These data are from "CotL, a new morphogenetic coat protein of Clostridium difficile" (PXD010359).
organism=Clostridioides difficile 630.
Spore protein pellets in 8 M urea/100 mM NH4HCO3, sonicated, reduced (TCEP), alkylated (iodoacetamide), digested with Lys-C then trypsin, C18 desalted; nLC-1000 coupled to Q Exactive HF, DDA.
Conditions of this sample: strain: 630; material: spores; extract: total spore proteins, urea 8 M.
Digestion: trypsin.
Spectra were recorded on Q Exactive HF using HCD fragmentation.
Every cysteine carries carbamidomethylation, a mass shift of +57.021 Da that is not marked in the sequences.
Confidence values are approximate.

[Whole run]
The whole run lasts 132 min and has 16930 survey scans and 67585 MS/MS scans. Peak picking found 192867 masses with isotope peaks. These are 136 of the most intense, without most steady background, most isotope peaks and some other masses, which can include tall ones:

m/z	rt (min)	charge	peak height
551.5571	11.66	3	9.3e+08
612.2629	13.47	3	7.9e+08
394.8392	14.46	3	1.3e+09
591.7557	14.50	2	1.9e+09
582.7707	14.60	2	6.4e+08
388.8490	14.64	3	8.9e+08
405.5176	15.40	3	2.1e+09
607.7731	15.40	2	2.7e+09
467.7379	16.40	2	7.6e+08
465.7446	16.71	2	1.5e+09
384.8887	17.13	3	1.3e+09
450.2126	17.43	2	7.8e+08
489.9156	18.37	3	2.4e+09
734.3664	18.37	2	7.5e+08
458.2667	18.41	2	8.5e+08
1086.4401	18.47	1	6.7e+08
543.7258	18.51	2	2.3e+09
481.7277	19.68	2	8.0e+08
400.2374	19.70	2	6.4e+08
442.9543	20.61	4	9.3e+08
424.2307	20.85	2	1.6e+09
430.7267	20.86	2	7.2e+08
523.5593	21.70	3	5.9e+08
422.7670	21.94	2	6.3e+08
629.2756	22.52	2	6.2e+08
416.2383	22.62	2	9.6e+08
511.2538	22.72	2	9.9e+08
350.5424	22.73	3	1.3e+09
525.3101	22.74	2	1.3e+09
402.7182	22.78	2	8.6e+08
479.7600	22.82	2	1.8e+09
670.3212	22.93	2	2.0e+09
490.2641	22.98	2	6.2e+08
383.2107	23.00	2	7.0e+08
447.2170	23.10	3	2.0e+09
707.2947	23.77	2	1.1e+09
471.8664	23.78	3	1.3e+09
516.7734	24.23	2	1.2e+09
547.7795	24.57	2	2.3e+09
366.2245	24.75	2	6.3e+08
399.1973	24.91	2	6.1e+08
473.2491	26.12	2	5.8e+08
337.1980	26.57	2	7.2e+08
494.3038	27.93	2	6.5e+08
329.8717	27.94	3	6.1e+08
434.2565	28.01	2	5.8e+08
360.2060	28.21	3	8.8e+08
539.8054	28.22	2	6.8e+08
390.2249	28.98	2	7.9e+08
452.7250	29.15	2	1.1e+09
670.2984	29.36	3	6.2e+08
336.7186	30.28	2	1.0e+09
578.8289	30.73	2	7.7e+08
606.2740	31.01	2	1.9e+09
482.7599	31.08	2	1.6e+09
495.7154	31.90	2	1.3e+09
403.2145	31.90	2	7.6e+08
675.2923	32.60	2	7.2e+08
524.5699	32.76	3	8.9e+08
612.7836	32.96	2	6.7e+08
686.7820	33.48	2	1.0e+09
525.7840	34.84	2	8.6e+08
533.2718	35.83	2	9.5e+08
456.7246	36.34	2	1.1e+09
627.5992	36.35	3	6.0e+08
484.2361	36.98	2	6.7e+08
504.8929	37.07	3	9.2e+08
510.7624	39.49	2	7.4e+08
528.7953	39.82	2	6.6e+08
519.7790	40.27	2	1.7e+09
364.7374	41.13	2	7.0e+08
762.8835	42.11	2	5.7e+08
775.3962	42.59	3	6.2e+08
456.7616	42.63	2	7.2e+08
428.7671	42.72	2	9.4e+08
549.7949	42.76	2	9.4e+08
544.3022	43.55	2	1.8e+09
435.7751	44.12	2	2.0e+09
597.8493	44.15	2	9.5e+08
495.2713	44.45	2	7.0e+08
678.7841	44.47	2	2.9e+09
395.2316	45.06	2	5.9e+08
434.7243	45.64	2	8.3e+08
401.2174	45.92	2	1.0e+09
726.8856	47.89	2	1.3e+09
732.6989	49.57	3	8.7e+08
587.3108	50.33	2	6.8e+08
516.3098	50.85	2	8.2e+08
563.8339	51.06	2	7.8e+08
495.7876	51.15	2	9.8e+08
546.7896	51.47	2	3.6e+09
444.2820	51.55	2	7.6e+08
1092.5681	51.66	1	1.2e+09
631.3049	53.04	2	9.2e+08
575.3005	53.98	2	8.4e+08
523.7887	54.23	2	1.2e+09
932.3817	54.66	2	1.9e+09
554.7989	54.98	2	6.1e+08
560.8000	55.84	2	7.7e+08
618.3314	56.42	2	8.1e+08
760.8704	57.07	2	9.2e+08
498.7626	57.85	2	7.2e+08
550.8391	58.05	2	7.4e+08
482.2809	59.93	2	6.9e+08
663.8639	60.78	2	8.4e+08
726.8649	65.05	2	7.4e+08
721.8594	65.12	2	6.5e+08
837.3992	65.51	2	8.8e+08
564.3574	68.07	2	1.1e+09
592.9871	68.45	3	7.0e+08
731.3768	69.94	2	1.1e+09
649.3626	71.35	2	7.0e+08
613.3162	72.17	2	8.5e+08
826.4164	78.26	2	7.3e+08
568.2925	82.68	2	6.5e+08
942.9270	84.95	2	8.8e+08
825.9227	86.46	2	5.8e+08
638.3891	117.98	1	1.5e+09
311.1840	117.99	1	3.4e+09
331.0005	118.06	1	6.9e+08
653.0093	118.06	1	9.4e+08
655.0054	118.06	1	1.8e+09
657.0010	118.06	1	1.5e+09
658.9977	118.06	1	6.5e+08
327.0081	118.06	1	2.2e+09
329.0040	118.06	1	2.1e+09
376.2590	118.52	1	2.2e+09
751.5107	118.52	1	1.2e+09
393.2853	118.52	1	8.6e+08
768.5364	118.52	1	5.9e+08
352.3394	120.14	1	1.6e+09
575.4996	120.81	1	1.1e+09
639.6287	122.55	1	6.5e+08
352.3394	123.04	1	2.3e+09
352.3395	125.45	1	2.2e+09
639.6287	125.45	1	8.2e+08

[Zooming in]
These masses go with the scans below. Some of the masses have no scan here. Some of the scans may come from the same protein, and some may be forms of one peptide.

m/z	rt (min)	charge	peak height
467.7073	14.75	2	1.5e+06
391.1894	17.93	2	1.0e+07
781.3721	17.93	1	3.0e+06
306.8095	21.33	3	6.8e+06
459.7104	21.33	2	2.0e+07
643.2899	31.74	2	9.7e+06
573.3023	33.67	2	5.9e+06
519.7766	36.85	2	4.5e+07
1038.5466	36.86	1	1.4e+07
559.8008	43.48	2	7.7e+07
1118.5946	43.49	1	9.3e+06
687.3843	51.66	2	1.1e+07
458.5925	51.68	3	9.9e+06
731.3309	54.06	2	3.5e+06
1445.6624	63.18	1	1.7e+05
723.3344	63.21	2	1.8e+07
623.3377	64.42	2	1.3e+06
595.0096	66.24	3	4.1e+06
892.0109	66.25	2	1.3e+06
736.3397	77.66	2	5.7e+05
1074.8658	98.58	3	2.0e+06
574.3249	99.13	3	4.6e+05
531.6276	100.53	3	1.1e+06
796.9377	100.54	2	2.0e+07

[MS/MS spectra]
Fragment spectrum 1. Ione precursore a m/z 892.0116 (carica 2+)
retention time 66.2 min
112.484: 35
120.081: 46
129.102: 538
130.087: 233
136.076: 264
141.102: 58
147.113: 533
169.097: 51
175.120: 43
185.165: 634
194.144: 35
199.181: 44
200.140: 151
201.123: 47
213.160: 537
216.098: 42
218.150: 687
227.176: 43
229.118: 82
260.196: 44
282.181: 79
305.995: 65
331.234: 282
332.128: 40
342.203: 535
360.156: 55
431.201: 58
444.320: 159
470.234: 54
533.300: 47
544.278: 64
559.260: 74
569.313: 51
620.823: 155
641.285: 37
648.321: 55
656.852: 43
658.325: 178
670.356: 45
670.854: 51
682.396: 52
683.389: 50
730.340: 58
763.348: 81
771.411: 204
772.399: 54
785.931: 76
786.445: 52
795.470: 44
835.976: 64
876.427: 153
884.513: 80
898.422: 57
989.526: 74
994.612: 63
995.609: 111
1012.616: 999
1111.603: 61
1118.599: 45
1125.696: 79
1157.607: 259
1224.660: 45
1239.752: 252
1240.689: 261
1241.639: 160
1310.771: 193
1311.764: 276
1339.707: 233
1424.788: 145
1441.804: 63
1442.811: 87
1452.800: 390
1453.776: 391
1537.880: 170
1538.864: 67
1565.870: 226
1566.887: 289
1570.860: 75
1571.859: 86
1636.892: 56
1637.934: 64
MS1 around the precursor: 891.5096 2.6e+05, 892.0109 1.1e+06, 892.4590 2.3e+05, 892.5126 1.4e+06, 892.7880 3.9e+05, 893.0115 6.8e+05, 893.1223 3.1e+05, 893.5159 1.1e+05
Rank 1: IVEMANIPSREVLIAK
Certainty: high
Marked peaks: y1-H2O at 129.102, y1-NH3 at 130.087, y1 at 147.113, a2 at 185.165, int. LI-CO at 199.181, y2-H2O at 200.140, y2-NH3 at 201.123, b2 at 213.160, y2 at 218.150, int. LI at 227.176, int. VE at 229.118, y3 at 331.234, int. EMA at 332.128, b3 at 342.203, int. VEM at 360.156, y4 at 444.320, int. PSRE at 470.234, b5 at 544.278, b11(2+) at 620.823, b6 at 658.325, b12(2+) at 670.356, b12(2+) iso1 at 670.854, b7 at 771.411, y14(2+) at 785.931, y9-H2O at 994.612, y9 at 1012.616, b10 at 1111.603, y10 at 1125.696, y11 at 1239.752, y12 at 1310.771, y12 iso1 at 1311.764, b12 at 1339.707, y13-NH3 at 1424.788, y13 at 1441.804, y13 iso1 at 1442.811, b13 at 1452.800, a14 at 1537.880, b14 at 1565.870, y14 at 1570.860, y14 iso1 at 1571.859, b15 at 1636.892

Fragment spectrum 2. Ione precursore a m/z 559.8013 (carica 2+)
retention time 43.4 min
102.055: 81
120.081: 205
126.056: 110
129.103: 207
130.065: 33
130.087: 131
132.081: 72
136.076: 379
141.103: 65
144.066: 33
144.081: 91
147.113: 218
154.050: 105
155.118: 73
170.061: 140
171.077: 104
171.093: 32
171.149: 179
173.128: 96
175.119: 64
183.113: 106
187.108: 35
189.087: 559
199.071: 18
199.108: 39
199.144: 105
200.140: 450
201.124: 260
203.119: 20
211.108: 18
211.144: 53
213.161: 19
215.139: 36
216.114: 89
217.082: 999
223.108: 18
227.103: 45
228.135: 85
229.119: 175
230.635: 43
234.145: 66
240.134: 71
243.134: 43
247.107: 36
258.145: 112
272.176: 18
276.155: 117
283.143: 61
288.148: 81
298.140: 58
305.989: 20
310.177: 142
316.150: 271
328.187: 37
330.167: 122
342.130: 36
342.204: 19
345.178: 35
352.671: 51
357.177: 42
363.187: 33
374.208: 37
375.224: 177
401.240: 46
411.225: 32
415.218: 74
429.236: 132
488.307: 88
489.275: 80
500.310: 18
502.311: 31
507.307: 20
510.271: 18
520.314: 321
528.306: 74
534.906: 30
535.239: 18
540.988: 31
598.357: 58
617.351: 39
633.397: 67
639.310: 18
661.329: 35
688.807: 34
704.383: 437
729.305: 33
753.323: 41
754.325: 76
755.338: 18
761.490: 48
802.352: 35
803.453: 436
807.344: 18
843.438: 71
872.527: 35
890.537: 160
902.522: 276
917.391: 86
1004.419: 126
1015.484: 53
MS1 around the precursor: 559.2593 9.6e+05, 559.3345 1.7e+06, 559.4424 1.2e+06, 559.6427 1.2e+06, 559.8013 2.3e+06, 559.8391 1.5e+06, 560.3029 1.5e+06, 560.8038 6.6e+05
Rank 1: SEVVSEIVEK
Certainty: high
Marked peaks: Imm-E at 102.055, y1-H2O at 129.103, y1-NH3 at 130.087, y1 at 147.113, a2 at 189.087, b2-H2O at 199.071, b2 at 217.082, y2-H2O at 258.145, y2 at 276.155, b3-H2O at 298.140, int. EVV-H2O at 310.177, b3 at 316.150, int. EVV at 328.187, int. SEI at 330.167, int. EIV at 342.204, y3 at 375.224, b4 at 415.218, int. VSEI at 429.236, y4 at 488.307, y5 at 617.351, y6 at 704.383, y7 at 803.453, b8 at 843.438, y8 at 902.522

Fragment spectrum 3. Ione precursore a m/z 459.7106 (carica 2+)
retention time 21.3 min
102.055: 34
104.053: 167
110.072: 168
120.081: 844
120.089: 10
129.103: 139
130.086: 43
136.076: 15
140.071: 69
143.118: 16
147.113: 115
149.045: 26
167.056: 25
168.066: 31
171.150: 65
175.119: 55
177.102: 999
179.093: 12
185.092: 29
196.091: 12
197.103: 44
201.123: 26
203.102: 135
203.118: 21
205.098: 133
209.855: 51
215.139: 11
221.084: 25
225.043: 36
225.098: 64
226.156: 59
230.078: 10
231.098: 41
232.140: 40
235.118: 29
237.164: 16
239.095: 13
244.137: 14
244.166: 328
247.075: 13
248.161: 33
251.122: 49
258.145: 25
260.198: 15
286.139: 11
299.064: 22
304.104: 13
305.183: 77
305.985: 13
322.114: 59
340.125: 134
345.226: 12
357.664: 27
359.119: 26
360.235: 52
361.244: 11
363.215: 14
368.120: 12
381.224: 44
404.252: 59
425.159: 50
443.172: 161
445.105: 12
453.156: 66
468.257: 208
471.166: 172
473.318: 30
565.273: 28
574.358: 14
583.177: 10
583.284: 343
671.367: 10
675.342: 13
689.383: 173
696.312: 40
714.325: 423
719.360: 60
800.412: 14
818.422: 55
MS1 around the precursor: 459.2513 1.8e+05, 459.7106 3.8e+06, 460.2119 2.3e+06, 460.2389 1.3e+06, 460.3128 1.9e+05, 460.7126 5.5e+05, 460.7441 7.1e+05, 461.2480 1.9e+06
Rank 1: GFMDSHPK
Certainty: high
Marked peaks: Imm-M at 104.053, Imm-H at 110.072, Imm-F at 120.081, y1-H2O at 129.103, y1-NH3 at 130.086, y1 at 147.113, a2 at 177.102, int. SH-CO at 197.103, b2 at 205.098, int. SH at 225.098, y2-H2O at 226.156, int. HP at 235.118, y2 at 244.166, int. MD at 247.075, int. DSH-H2O at 322.114, int. DSH at 340.125, y6(2+) at 357.664, y3-H2O at 363.215, y3 at 381.224, y4 at 468.257, int. MDSH at 471.166, y5-H2O at 565.273, y5 at 583.284, y6-H2O at 696.312, y6 at 714.325

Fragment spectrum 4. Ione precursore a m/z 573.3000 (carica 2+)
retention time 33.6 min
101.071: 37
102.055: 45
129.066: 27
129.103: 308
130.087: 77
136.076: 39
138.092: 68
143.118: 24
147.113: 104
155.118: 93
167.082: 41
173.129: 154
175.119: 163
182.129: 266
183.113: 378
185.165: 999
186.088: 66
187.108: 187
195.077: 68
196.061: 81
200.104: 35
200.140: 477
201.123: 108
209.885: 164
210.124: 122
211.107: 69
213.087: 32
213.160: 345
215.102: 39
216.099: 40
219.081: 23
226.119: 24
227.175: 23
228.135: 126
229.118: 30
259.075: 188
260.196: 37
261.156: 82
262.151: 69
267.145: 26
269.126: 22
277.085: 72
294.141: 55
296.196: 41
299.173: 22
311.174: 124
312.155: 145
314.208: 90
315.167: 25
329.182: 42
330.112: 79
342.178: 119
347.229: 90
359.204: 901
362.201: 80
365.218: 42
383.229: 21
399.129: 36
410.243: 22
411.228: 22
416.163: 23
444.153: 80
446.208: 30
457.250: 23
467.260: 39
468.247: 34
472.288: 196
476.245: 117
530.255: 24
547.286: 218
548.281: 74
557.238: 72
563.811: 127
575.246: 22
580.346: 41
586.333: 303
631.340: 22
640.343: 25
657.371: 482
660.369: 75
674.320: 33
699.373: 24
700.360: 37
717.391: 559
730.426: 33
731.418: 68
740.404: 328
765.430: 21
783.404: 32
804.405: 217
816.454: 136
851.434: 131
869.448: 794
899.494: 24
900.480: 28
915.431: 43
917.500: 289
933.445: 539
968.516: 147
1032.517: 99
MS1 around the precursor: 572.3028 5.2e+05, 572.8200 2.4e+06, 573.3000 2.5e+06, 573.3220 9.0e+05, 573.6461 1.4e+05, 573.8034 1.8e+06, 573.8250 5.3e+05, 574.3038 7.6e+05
Rank 1: IVEM(+15.99)ANIPSR
Certainty: high
Marked peaks: Imm-E at 102.055, y1 at 175.119, a2 at 185.165, b2 at 213.160, y2 at 262.151, int. ANI at 299.173, a3 at 314.208, y3-NH3 at 342.178, y3 at 359.204, int. M(+15.99)ANI at 446.208, y4 at 472.288, y5 at 586.333, y6-NH3 at 640.343, y6 at 657.371, b6 at 674.320, y7-CH4SO at 740.404, y7 at 804.405, y8-CH4SO at 869.448, y8-H2O at 915.431, y8 at 933.445, y9-CH4SO at 968.516, y9 at 1032.517
Probable second peptide in the scan: QVTVGLANTNK, 2+, precursor 572.82. Ions: y1 at 147.113, b2 at 228.135, y2 at 261.156, b3 at 329.182, y3 at 362.201, y4 at 476.245, y5 at 547.286, y6 at 660.369, y7 at 717.391, y8 at 816.454, y9 at 917.500

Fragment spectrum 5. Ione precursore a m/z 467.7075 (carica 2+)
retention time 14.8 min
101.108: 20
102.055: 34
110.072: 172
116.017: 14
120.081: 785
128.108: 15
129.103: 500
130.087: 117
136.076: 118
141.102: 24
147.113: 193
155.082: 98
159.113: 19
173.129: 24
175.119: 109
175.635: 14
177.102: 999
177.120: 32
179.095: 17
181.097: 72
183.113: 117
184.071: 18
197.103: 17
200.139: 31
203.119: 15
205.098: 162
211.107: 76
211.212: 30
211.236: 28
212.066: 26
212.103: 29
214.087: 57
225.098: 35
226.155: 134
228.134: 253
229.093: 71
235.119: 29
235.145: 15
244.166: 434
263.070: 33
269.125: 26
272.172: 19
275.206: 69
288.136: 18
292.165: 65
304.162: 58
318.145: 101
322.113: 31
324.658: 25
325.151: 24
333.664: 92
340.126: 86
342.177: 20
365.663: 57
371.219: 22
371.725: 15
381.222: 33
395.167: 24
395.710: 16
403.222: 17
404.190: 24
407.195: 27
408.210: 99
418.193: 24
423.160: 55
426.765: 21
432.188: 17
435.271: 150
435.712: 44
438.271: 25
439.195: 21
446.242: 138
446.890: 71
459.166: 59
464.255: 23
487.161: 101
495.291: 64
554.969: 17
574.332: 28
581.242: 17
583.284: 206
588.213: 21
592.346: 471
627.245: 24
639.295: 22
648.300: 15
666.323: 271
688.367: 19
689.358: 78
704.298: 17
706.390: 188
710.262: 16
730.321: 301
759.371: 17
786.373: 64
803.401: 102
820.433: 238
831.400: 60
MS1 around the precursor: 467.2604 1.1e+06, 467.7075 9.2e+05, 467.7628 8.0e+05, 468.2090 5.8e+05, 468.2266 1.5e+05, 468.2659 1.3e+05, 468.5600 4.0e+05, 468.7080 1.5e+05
Against scan 3, this peptide measures about 15.99 Da heavier. Shared peaks include that scan's b2, y1, y2, y3 and y5. Shifted by that mass, divided by the ion's charge: that scan's y6 to 730.321, y6(2+) to 365.663.
Rank 1: GFM(+15.99)DSHPK
Certainty: high
Marked peaks: Imm-K at 101.108, Imm-H at 110.072, Imm-F at 120.081, y1-H2O at 129.103, y1-NH3 at 130.087, y1 at 147.113, a2 at 177.102, b2 at 205.098, y2-H2O at 226.155, y2 at 244.166, b3-CH4SO at 288.136, int. DSH-H2O at 322.113, y6-CH4SO(2+) at 333.664, int. DSH at 340.126, y6(2+) at 365.663, y3 at 381.222, prec-CH4SO(2+) at 435.712, y7(2+) at 439.195, int. M(+15.99)DSH at 487.161, y5 at 583.284, y6-CH4SO at 666.323, y6 at 730.321
Probable second peptide in the scan: INNPGYKK, 2+, precursor 467.26. Ions: b2 at 228.134, y2 at 275.206, b3 at 342.177, y3 at 438.271, y4 at 495.291, y5 at 592.346, y6 at 706.390, y7 at 820.433

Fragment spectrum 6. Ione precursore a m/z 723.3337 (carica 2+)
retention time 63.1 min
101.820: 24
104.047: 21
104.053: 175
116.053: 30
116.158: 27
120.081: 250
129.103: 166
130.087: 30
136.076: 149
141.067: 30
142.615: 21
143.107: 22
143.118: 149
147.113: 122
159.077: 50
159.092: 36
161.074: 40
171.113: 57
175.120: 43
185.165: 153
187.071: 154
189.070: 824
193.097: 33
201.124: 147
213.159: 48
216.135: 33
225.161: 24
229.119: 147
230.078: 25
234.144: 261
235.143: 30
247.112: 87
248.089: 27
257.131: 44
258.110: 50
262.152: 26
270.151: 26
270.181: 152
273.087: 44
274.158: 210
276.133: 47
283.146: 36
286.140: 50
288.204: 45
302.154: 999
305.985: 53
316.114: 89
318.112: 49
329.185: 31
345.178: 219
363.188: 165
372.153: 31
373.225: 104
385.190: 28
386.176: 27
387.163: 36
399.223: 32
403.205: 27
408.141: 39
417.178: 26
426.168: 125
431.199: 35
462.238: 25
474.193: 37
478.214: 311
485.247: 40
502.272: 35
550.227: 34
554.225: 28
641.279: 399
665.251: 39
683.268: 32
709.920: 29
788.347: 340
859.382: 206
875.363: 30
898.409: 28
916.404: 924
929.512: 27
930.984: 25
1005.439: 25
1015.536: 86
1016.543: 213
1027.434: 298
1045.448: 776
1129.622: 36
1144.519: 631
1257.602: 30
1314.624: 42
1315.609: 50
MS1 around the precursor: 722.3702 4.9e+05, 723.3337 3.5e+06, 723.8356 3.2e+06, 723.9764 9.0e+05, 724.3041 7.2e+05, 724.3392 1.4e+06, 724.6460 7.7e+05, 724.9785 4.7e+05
Rank 1: MGIVEGAFYDESK
Certainty: high
Marked peaks: Imm-M at 104.053, Imm-F at 120.081, y1-H2O at 129.103, y1-NH3 at 130.087, Imm-Y at 136.076, int. GI-CO at 143.118, y1 at 147.113, int. EG-CO at 159.077, a2 at 161.074, int. GI at 171.113, int. IV-CO at 185.165, int. EG at 187.071, b2 at 189.070, int. VE-CO at 201.124, int. IV at 213.159, y2-H2O at 216.135, int. VE at 229.119, y2 at 234.144, int. EGA at 258.110, int. GIV at 270.181, a3 at 274.158, int. GAF at 276.133, int. VEG at 286.140, b3 at 302.154, y3-H2O at 345.178, y3 at 363.188, int. GIVE at 399.223, int. YDE at 408.141, int. FYD at 426.168, y4 at 478.214, y5 at 641.279, y6 at 788.347, y7 at 859.382, y8 at 916.404, y9-H2O at 1027.434, y9 at 1045.448, y10 at 1144.519, y11 at 1257.602, y12 at 1314.624

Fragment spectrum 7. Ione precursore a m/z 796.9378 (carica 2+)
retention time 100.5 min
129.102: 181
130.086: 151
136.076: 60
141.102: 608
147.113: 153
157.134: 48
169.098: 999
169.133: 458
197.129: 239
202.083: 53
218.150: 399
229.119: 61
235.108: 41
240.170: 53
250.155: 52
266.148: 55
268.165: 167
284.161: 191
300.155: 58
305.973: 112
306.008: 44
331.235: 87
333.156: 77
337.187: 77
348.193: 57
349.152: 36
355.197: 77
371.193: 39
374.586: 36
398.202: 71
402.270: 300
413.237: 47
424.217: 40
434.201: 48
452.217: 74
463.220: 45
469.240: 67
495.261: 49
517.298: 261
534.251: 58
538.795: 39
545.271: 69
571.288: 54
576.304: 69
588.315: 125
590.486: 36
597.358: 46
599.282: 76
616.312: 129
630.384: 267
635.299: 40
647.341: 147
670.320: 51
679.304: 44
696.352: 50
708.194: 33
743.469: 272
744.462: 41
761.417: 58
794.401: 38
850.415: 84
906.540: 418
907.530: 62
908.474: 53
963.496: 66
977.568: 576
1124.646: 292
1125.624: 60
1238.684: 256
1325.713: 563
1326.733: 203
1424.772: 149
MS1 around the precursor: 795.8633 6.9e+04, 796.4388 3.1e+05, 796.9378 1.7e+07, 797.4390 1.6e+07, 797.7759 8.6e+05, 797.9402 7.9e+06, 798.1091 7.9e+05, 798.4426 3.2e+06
Rank 1: APVSNFAYLIDAIAK
Certainty: high
Marked peaks: y1-H2O at 129.102, y1-NH3 at 130.086, Imm-Y at 136.076, a2 at 141.102, y1 at 147.113, b2 at 169.098, int. PV-CO at 169.133, int. PV at 197.129, int. SN at 202.083, y2 at 218.150, int. ID at 229.119, int. AY at 235.108, a3 at 240.170, b3-H2O at 250.155, int. PVS-H2O at 266.148, b3 at 268.165, int. PVS at 284.161, int. IDA at 300.155, y3 at 331.235, int. NFA at 333.156, b4-H2O at 337.187, int. AYL at 348.193, int. SNF at 349.152, b4 at 355.197, int. DAIA at 371.193, int. PVSN at 398.202, y4 at 402.270, int. LIDA at 413.237, b5-NH3 at 452.217, b5 at 469.240, int. FAYL at 495.261, y5 at 517.298, int. PVSNF at 545.271, a6 at 588.315, b6-NH3 at 599.282, b6 at 616.312, y6 at 630.384, b7-NH3 at 670.320, y7 at 743.469, y14(2+) at 761.417, b8 at 850.415, y8 at 906.540, b9 at 963.496, y9 at 977.568, y10 at 1124.646, y11 at 1238.684, y12 at 1325.713, y13 at 1424.772

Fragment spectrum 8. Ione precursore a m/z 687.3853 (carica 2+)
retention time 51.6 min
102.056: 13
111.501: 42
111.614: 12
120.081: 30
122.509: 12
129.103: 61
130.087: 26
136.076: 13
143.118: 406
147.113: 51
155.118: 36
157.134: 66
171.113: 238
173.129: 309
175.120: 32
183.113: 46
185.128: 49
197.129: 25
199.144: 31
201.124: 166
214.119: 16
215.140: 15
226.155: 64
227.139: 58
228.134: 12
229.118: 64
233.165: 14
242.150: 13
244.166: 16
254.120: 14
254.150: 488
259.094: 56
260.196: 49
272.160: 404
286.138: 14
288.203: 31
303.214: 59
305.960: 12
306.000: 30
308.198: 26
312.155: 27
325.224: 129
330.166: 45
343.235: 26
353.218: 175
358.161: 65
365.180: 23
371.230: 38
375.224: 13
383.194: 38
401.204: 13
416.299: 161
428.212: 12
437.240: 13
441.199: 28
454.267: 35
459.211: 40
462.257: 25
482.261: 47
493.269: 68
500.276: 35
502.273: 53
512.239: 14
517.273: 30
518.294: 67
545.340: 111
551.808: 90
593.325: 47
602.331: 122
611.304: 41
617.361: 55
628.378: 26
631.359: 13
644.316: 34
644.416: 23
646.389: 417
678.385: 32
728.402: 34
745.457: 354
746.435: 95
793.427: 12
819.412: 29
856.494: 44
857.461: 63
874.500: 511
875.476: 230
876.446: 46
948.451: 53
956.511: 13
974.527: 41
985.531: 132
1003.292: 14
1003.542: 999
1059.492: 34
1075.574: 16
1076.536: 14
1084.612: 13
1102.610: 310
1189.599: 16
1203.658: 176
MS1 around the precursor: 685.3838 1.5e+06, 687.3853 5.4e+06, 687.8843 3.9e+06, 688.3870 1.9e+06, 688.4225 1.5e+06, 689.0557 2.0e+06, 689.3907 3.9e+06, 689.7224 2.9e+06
Rank 1: GLTVEEVTELRK
Certainty: high
Marked peaks: Imm-E at 102.056, y1-H2O at 129.103, y1-NH3 at 130.087, a2 at 143.118, y1 at 147.113, b2 at 171.113, int. TV-CO at 173.129, int. TV-H2O at 183.113, int. LT-H2O at 197.129, int. TV at 201.124, int. LT at 215.140, int. VE at 229.118, a3 at 244.166, b3-H2O at 254.150, int. EE at 259.094, b3 at 272.160, y2 at 303.214, int. TVE-H2O at 312.155, int. TVE at 330.166, a4 at 343.235, b4-H2O at 353.218, int. VEE at 358.161, b4 at 371.230, y3 at 416.299, int. TVEE at 459.211, b5-H2O at 482.261, y8-H2O(2+) at 493.269, b5 at 500.276, y8(2+) at 502.273, y4 at 545.340, y9(2+) at 551.808, y10-H2O(2+) at 593.325, y10(2+) at 602.331, b6-H2O at 611.304, y5-H2O at 628.378, y5 at 646.389, prec-H2O(2+) at 678.385, y6 at 745.457, y7-H2O at 856.494, y7 at 874.500, y8-H2O at 985.531, y8 at 1003.542, y9 at 1102.610, y10 at 1203.658

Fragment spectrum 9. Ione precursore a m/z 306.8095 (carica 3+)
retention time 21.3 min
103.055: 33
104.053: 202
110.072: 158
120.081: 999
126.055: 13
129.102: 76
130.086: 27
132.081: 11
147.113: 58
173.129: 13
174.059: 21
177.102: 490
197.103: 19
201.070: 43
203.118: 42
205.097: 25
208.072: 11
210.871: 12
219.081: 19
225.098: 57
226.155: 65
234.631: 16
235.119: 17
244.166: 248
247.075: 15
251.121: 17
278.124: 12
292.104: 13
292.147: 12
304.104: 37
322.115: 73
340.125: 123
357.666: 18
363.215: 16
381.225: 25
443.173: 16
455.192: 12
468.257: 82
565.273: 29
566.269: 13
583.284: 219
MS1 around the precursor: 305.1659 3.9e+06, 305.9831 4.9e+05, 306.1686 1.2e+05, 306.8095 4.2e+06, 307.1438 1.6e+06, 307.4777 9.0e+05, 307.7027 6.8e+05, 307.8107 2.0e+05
The same neutral mass as scan 3, in a different charge state and at about the same time. Recurring here: that scan's b2, y1, y2, y3, y4, y5 and y6(2+).
Rank 1: GFMDSHPK
Certainty: high
Marked peaks: Imm-M at 104.053, Imm-H at 110.072, Imm-F at 120.081, y1-H2O at 129.102, y1-NH3 at 130.086, y1 at 147.113, a2 at 177.102, int. SH-CO at 197.103, b2 at 205.097, int. MD-CO at 219.081, int. SH at 225.098, y2-H2O at 226.155, y4(2+) at 234.631, int. HP at 235.119, y2 at 244.166, int. MD at 247.075, y5(2+) at 292.147, int. DSH-H2O at 322.115, int. DSH at 340.125, y6(2+) at 357.666, y3-H2O at 363.215, y3 at 381.225, y4 at 468.257, y5-H2O at 565.273, y5 at 583.284

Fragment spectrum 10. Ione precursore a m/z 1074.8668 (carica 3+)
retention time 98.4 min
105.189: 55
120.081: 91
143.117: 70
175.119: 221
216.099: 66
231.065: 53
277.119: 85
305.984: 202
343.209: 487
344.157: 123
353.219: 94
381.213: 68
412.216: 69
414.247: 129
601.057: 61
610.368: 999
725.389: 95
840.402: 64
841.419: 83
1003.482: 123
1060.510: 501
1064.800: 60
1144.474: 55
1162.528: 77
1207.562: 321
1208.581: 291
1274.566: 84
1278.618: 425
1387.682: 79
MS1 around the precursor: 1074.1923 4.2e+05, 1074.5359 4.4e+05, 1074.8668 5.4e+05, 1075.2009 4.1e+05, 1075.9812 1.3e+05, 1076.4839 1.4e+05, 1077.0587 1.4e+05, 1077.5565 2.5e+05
Rank 1: EVGIEQFNDELLVGTNAIAFGYDDPVAPAR isolated at M+2
Certainty: fairly high
Marked peaks: Imm-F at 120.081, y1 at 175.119, int. TN at 216.099, y3 at 343.209, int. GTNA at 344.157, b4-H2O at 381.213, y4 at 414.247, y6 at 610.368, y7 at 725.389, y9 at 1003.482, y10 at 1060.510, b10-NH3 at 1144.474, y11 at 1207.562, b11 at 1274.566, y12 at 1278.618, b12 at 1387.682

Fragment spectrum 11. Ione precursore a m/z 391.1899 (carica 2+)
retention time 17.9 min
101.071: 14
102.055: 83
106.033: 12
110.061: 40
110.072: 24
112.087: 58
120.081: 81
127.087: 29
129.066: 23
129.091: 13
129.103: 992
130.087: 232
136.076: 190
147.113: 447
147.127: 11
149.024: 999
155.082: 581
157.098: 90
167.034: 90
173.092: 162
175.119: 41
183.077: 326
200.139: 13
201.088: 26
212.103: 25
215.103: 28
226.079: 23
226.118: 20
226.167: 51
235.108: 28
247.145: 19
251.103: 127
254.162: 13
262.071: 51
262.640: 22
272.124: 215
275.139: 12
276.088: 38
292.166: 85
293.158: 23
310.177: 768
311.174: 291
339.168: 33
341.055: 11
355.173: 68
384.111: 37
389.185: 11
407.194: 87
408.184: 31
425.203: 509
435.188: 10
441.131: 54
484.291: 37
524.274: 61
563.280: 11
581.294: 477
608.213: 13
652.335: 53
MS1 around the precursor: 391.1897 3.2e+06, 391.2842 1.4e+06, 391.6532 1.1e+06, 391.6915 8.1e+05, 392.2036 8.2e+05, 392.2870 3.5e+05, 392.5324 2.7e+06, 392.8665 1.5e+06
Rank 1: EAGVDYK
Certainty: high
Marked peaks: int. AG-CO at 101.071, a1 at 102.055, int. AG at 129.066, y1-H2O at 129.103, y1-NH3 at 130.087, Imm-Y at 136.076, y1 at 147.113, int. GV at 157.098, a2 at 173.092, b2-H2O at 183.077, b2 at 201.088, int. VD at 215.103, y4(2+) at 262.640, int. GVD at 272.124, y2-H2O at 292.166, y2 at 310.177, b4-H2O at 339.168, y3-H2O at 407.194, y3 at 425.203, int. GVDY at 435.188, y4 at 524.274, y5-H2O at 563.280, y5 at 581.294, y6 at 652.335

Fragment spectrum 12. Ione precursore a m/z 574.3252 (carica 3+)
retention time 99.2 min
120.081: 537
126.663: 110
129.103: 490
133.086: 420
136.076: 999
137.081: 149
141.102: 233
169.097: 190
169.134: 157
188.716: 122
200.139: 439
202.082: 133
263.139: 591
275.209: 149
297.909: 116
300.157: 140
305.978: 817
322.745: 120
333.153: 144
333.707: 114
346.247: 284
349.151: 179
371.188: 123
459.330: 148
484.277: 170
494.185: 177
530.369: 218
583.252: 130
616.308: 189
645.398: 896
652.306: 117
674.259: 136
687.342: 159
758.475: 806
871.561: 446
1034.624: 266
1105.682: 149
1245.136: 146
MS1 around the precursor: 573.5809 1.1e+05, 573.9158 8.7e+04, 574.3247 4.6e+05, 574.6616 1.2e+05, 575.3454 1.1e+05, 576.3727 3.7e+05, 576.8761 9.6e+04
Against scan 7, this peptide measures about 128.09 Da heavier. The peaks in common include scan 7's b2 and b6. Shifted by that mass: scan 7's y1 to 275.209 (y2 here), y2 to 346.247 (y3 here), y3 to 459.330 (y4 here), y4 to 530.369 (y5 here), y5 to 645.398 (y6 here).
Rank 1: APVSNFAYLIDAIAKK
Certainty: high
Marked peaks: Imm-F at 120.081, y1-H2O at 129.103, Imm-Y at 136.076, Imm-Y iso1 at 137.081, a2 at 141.102, b2 at 169.097, int. AK at 200.139, int. SN at 202.082, y2 at 275.209, int. IDA at 300.157, y3 at 346.247, int. SNF at 349.151, y4 at 459.330, y5 at 530.369, b6 at 616.308, y6 at 645.398, b7 at 687.342, y7 at 758.475, y8 at 871.561, y9 at 1034.624, y10 at 1105.682

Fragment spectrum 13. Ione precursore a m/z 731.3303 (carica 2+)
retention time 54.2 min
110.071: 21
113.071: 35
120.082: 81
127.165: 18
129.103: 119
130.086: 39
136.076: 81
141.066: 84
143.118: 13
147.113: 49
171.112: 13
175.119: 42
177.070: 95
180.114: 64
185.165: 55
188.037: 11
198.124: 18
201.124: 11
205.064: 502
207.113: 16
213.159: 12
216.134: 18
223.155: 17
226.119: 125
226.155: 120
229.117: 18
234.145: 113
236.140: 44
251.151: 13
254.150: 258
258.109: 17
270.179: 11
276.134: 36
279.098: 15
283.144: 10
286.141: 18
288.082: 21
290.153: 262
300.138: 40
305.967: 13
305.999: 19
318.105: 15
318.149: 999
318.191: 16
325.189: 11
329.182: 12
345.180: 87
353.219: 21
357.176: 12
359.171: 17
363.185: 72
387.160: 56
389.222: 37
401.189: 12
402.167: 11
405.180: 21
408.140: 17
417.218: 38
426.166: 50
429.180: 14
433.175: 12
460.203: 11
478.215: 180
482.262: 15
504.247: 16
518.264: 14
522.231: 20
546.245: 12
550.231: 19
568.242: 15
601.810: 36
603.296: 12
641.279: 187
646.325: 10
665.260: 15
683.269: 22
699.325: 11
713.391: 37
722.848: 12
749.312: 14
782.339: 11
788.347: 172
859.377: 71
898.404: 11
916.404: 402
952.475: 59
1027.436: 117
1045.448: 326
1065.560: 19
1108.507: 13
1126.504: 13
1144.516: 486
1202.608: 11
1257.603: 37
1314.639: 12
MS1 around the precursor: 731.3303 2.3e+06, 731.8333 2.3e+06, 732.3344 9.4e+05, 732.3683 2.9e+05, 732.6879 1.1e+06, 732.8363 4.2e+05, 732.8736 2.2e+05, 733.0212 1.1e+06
Compared with scan 6, the neutral mass is about 15.99 Da heavier. Recurring here: that scan's y4, y5, y6, y7, y8, y9, y10 and y11. Shifted by that mass: that scan's b2 to 205.064, b3 to 318.149.
Rank 1: M(+15.99)GIVEGAFYDESK
Certainty: high
Marked peaks: Imm-F at 120.082, y1-H2O at 129.103, y1-NH3 at 130.086, Imm-Y at 136.076, b2-CH4SO at 141.066, int. GI-CO at 143.118, y1 at 147.113, int. GI at 171.112, a2 at 177.070, int. IV-CO at 185.165, int. VE-CO at 201.124, b2 at 205.064, int. IV at 213.159, y2-H2O at 216.134, int. VE at 229.117, y2 at 234.145, b3-CH4SO at 254.150, int. EGA at 258.109, int. GIV at 270.179, int. GAF at 276.134, int. YD at 279.098, int. VEG at 286.141, a3 at 290.153, b3-H2O at 300.138, b3 at 318.149, y3-H2O at 345.180, b4-CH4SO at 353.219, int. VEGA at 357.176, y3 at 363.185, a4 at 389.222, int. EGAF at 405.180, int. YDE at 408.140, b4 at 417.218, int. FYD at 426.166, y4-H2O at 460.203, y4 at 478.215, b5-CH4SO at 482.262, y5 at 641.279, y6 at 788.347, y7 at 859.377, y8-H2O at 898.404, y8 at 916.404, y9-H2O at 1027.436, y9 at 1045.448, y10-H2O at 1126.504, y10 at 1144.516, y11 at 1257.603

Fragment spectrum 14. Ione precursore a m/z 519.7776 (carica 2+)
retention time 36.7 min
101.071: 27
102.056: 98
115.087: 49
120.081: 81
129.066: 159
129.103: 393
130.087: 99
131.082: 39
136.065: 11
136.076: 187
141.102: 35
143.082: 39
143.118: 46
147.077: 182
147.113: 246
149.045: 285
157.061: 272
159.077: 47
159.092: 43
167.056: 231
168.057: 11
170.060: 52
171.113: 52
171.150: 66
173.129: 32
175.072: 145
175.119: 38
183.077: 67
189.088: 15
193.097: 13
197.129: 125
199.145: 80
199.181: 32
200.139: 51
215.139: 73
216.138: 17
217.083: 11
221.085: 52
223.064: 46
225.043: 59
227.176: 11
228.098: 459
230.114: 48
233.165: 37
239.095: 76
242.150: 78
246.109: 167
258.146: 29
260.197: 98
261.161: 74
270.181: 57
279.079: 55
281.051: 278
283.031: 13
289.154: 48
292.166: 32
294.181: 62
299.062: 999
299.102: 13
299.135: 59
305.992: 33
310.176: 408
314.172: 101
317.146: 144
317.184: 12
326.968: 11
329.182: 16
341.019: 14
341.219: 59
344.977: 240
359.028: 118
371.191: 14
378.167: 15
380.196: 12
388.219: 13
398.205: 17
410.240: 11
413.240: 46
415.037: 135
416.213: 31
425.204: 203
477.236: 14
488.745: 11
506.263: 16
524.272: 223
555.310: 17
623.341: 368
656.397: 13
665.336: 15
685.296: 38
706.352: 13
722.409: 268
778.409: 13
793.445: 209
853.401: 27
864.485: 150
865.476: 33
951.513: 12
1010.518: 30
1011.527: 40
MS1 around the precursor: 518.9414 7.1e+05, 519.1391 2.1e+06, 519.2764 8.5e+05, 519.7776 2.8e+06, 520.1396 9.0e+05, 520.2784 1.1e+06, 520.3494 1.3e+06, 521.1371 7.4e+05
Rank 1: SSAAVVVDYK
Certainty: high
Marked peaks: int. AA-CO at 115.087, y1-H2O at 129.103, y1-NH3 at 130.087, int. SA-CO at 131.082, Imm-Y at 136.076, int. AA at 143.082, int. AV-CO at 143.118, a2 at 147.077, y1 at 147.113, b2-H2O at 157.061, int. SA at 159.077, int. AV at 171.113, int. VV-CO at 171.150, b2 at 175.072, int. VV at 199.145, b3-H2O at 228.098, int. SAA at 230.114, int. AAV at 242.150, b3 at 246.109, int. AVV at 270.181, y2-H2O at 292.166, b4-H2O at 299.135, y2 at 310.176, int. VVD at 314.172, b4 at 317.146, int. SAAV at 329.182, int. AAVV at 341.219, int. VDY at 378.167, y7-H2O(2+) at 388.219, b5-H2O at 398.205, int. VVVD at 413.240, b5 at 416.213, y3 at 425.204, int. VVDY at 477.236, y4-H2O at 506.263, y4 at 524.272, y5 at 623.341, y6 at 722.409, y7 at 793.445, y8 at 864.485, y9 at 951.513

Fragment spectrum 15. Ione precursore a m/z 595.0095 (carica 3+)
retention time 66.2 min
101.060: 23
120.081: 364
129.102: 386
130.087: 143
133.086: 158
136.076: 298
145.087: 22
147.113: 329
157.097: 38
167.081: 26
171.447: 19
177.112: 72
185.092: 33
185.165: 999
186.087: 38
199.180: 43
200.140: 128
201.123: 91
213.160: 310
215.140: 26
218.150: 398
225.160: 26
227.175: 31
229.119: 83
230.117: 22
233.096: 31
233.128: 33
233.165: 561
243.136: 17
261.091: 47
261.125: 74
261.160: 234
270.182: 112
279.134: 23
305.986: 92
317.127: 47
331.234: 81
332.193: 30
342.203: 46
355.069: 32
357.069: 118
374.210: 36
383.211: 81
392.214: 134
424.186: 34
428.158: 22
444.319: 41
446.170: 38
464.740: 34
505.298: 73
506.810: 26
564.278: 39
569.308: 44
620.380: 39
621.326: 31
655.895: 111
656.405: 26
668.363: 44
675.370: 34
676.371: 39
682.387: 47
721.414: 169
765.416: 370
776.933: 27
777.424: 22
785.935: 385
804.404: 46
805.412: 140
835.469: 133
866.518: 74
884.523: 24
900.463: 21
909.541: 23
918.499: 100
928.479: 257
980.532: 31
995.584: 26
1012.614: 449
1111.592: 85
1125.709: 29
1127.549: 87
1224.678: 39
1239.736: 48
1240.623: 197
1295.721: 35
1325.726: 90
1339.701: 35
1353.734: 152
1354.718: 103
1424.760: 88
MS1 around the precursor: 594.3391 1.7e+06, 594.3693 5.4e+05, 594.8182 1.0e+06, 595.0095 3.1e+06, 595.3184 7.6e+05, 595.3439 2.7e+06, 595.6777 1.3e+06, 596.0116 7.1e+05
Same neutral mass as scan 1, at another charge and at about the same time. Shared peaks include that scan's y1, y2, y3, y4, y9, y10, y11 and y14(2+).
Rank 1: IVEMANIPSREVLIAK
Certainty: high
Marked peaks: y1-H2O at 129.102, y1-NH3 at 130.087, y1 at 147.113, int. PS-CO at 157.097, int. PS-H2O at 167.081, int. PS at 185.092, a2 at 185.165, int. AN at 186.087, int. LI-CO at 199.180, y2-H2O at 200.140, y2-NH3 at 201.123, b2 at 213.160, y2 at 218.150, int. LI at 227.175, int. VE at 229.119, int. EM-CO at 233.096, int. EM at 261.091, int. MAN at 317.127, y3 at 331.234, b3 at 342.203, y4 at 444.319, int. EMAN at 446.170, y9(2+) at 506.810, int. PSREV at 569.308, y11(2+) at 620.380, y12(2+) at 655.895, int. PSREVL at 682.387, y13(2+) at 721.414, y14-H2O(2+) at 776.933, y14-NH3(2+) at 777.424, y14(2+) at 785.935, y15(2+) at 835.469, y9-NH3 at 995.584, y9 at 1012.614, b10 at 1111.592, y10 at 1125.709, y11 at 1239.736, b12 at 1339.701

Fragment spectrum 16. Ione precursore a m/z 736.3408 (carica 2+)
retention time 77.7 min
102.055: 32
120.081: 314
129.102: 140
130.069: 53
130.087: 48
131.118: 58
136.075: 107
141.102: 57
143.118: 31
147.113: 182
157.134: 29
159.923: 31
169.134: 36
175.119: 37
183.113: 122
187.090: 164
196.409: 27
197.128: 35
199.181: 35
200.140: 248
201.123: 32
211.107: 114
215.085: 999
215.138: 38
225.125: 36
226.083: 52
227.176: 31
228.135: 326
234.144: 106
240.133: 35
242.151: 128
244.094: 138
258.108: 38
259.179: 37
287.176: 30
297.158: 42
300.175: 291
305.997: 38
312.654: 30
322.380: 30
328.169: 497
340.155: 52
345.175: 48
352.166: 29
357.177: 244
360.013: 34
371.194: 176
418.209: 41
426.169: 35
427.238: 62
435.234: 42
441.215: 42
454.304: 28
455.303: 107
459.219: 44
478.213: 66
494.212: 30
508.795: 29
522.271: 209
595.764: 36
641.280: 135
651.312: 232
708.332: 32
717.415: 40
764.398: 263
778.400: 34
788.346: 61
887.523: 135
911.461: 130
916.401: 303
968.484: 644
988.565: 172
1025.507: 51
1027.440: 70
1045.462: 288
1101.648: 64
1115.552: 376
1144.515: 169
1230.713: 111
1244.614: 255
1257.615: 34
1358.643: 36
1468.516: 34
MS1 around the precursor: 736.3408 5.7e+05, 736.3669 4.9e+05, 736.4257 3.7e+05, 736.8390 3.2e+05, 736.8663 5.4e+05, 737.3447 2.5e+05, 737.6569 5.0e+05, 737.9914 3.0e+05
Against scan 6, this peptide measures about 26.01 Da heavier. Shared peaks include that scan's y2, y4, y5, y6, y8, y9, y10 and y11. Shifted by that mass: scan 6's b2 to 215.085, b3 to 328.169.
Rank 1: (+26.02)-MGIVEGAFYDESK
Certainty: fairly high
Marked peaks: Imm-E at 102.055, Imm-F at 120.081, y1-H2O at 129.102, a1 at 130.069, y1-NH3 at 130.087, Imm-Y at 136.075, y1 at 147.113, a2 at 187.090, b2 at 215.085, y2 at 234.144, int. EGA at 258.108, a3 at 300.175, b3 at 328.169, y3-H2O at 345.175, int. VEGA at 357.177, int. FYD at 426.169, b4 at 427.238, y4 at 478.213, y5 at 641.280, y6 at 788.346, y8 at 916.401, y9-H2O at 1027.440, y9 at 1045.462, y10 at 1144.515, y11 at 1257.615

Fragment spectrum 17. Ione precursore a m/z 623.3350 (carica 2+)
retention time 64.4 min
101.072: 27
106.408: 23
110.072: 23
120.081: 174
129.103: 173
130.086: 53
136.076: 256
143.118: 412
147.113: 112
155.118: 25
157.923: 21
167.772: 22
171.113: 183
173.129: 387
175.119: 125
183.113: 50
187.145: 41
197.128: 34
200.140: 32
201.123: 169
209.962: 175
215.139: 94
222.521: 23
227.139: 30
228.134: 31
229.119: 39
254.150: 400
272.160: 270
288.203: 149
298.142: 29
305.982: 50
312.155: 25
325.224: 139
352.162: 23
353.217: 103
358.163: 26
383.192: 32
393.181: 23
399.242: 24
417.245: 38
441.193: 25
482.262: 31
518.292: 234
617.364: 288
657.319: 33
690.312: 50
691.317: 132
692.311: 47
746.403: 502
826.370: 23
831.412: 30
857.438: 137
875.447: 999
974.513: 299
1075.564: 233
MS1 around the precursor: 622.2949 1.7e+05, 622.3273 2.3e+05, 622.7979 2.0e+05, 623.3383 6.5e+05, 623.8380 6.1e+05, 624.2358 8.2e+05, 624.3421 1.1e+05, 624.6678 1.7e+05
Compared with scan 8, the neutral mass is about 128.10 Da lighter. Shared peaks include scan 8's b2 and b3. Shifted by that mass: that scan's y2 to 175.119 (y1 here), y3 to 288.203 (y2 here), y4 to 417.245 (y3 here), y5 to 518.292 (y4 here), y6 to 617.364 (y5 here).
Rank 1: GLTVEEVTELR
Certainty: high
Marked peaks: a2 at 143.118, b2 at 171.113, int. TV-CO at 173.129, y1 at 175.119, int. TV-H2O at 183.113, int. LT-CO at 187.145, int. LT-H2O at 197.128, int. TV at 201.123, int. LT at 215.139, int. VE at 229.119, b3-H2O at 254.150, b3 at 272.160, y2 at 288.203, b4-H2O at 353.217, int. VEE at 358.163, y3 at 417.245, b5-H2O at 482.262, y4 at 518.292, y5 at 617.364, y6 at 746.403, y7-H2O at 857.438, y7 at 875.447, y8 at 974.513, y9 at 1075.564

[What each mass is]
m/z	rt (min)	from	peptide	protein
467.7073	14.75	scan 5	GFM(+15.99)DSHPK	rplJ
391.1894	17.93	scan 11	EAGVDYK	rplJ
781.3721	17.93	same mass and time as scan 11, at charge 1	EAGVDYK	rplJ
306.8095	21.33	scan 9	GFMDSHPK	rplJ
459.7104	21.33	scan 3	GFMDSHPK	rplJ
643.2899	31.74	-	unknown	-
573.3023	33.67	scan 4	IVEM(+15.99)ANIPSR	rplJ
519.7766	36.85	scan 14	SSAAVVVDYK	rplJ
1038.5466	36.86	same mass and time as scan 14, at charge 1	SSAAVVVDYK	rplJ
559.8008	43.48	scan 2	SEVVSEIVEK	rplJ
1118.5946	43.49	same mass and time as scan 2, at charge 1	SEVVSEIVEK	rplJ
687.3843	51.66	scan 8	GLTVEEVTELRK	rplJ
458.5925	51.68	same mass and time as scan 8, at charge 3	GLTVEEVTELRK	rplJ
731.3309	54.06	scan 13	M(+15.99)GIVEGAFYDESK	rplJ
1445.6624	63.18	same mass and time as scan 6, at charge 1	MGIVEGAFYDESK	rplJ
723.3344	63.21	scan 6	MGIVEGAFYDESK	rplJ
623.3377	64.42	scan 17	GLTVEEVTELR	rplJ
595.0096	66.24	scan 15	IVEMANIPSREVLIAK	rplJ
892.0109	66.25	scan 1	IVEMANIPSREVLIAK	rplJ
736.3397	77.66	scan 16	(+26.02)-MGIVEGAFYDESK	rplJ
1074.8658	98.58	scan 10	EVGIEQFNDELLVGTNAIAFGYDDPVAPAR isolated at M+2	rplJ
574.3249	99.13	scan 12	APVSNFAYLIDAIAKK	rplJ
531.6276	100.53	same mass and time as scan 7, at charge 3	APVSNFAYLIDAIAK	rplJ
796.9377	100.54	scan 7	APVSNFAYLIDAIAK	rplJ

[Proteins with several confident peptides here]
- Scans 1, 2, 3, 4, 5, 6, 7, 8, 9, 10, 11, 12, 13, 14, 15, 16 and 17: 12 peptides of Large ribosomal subunit protein uL10 (rplJ, Q18CE8). These scans cover residues 9-18, 22-43, 47-53, 66-95, 99-106, 111-139 and 146-161 of its 168 residues.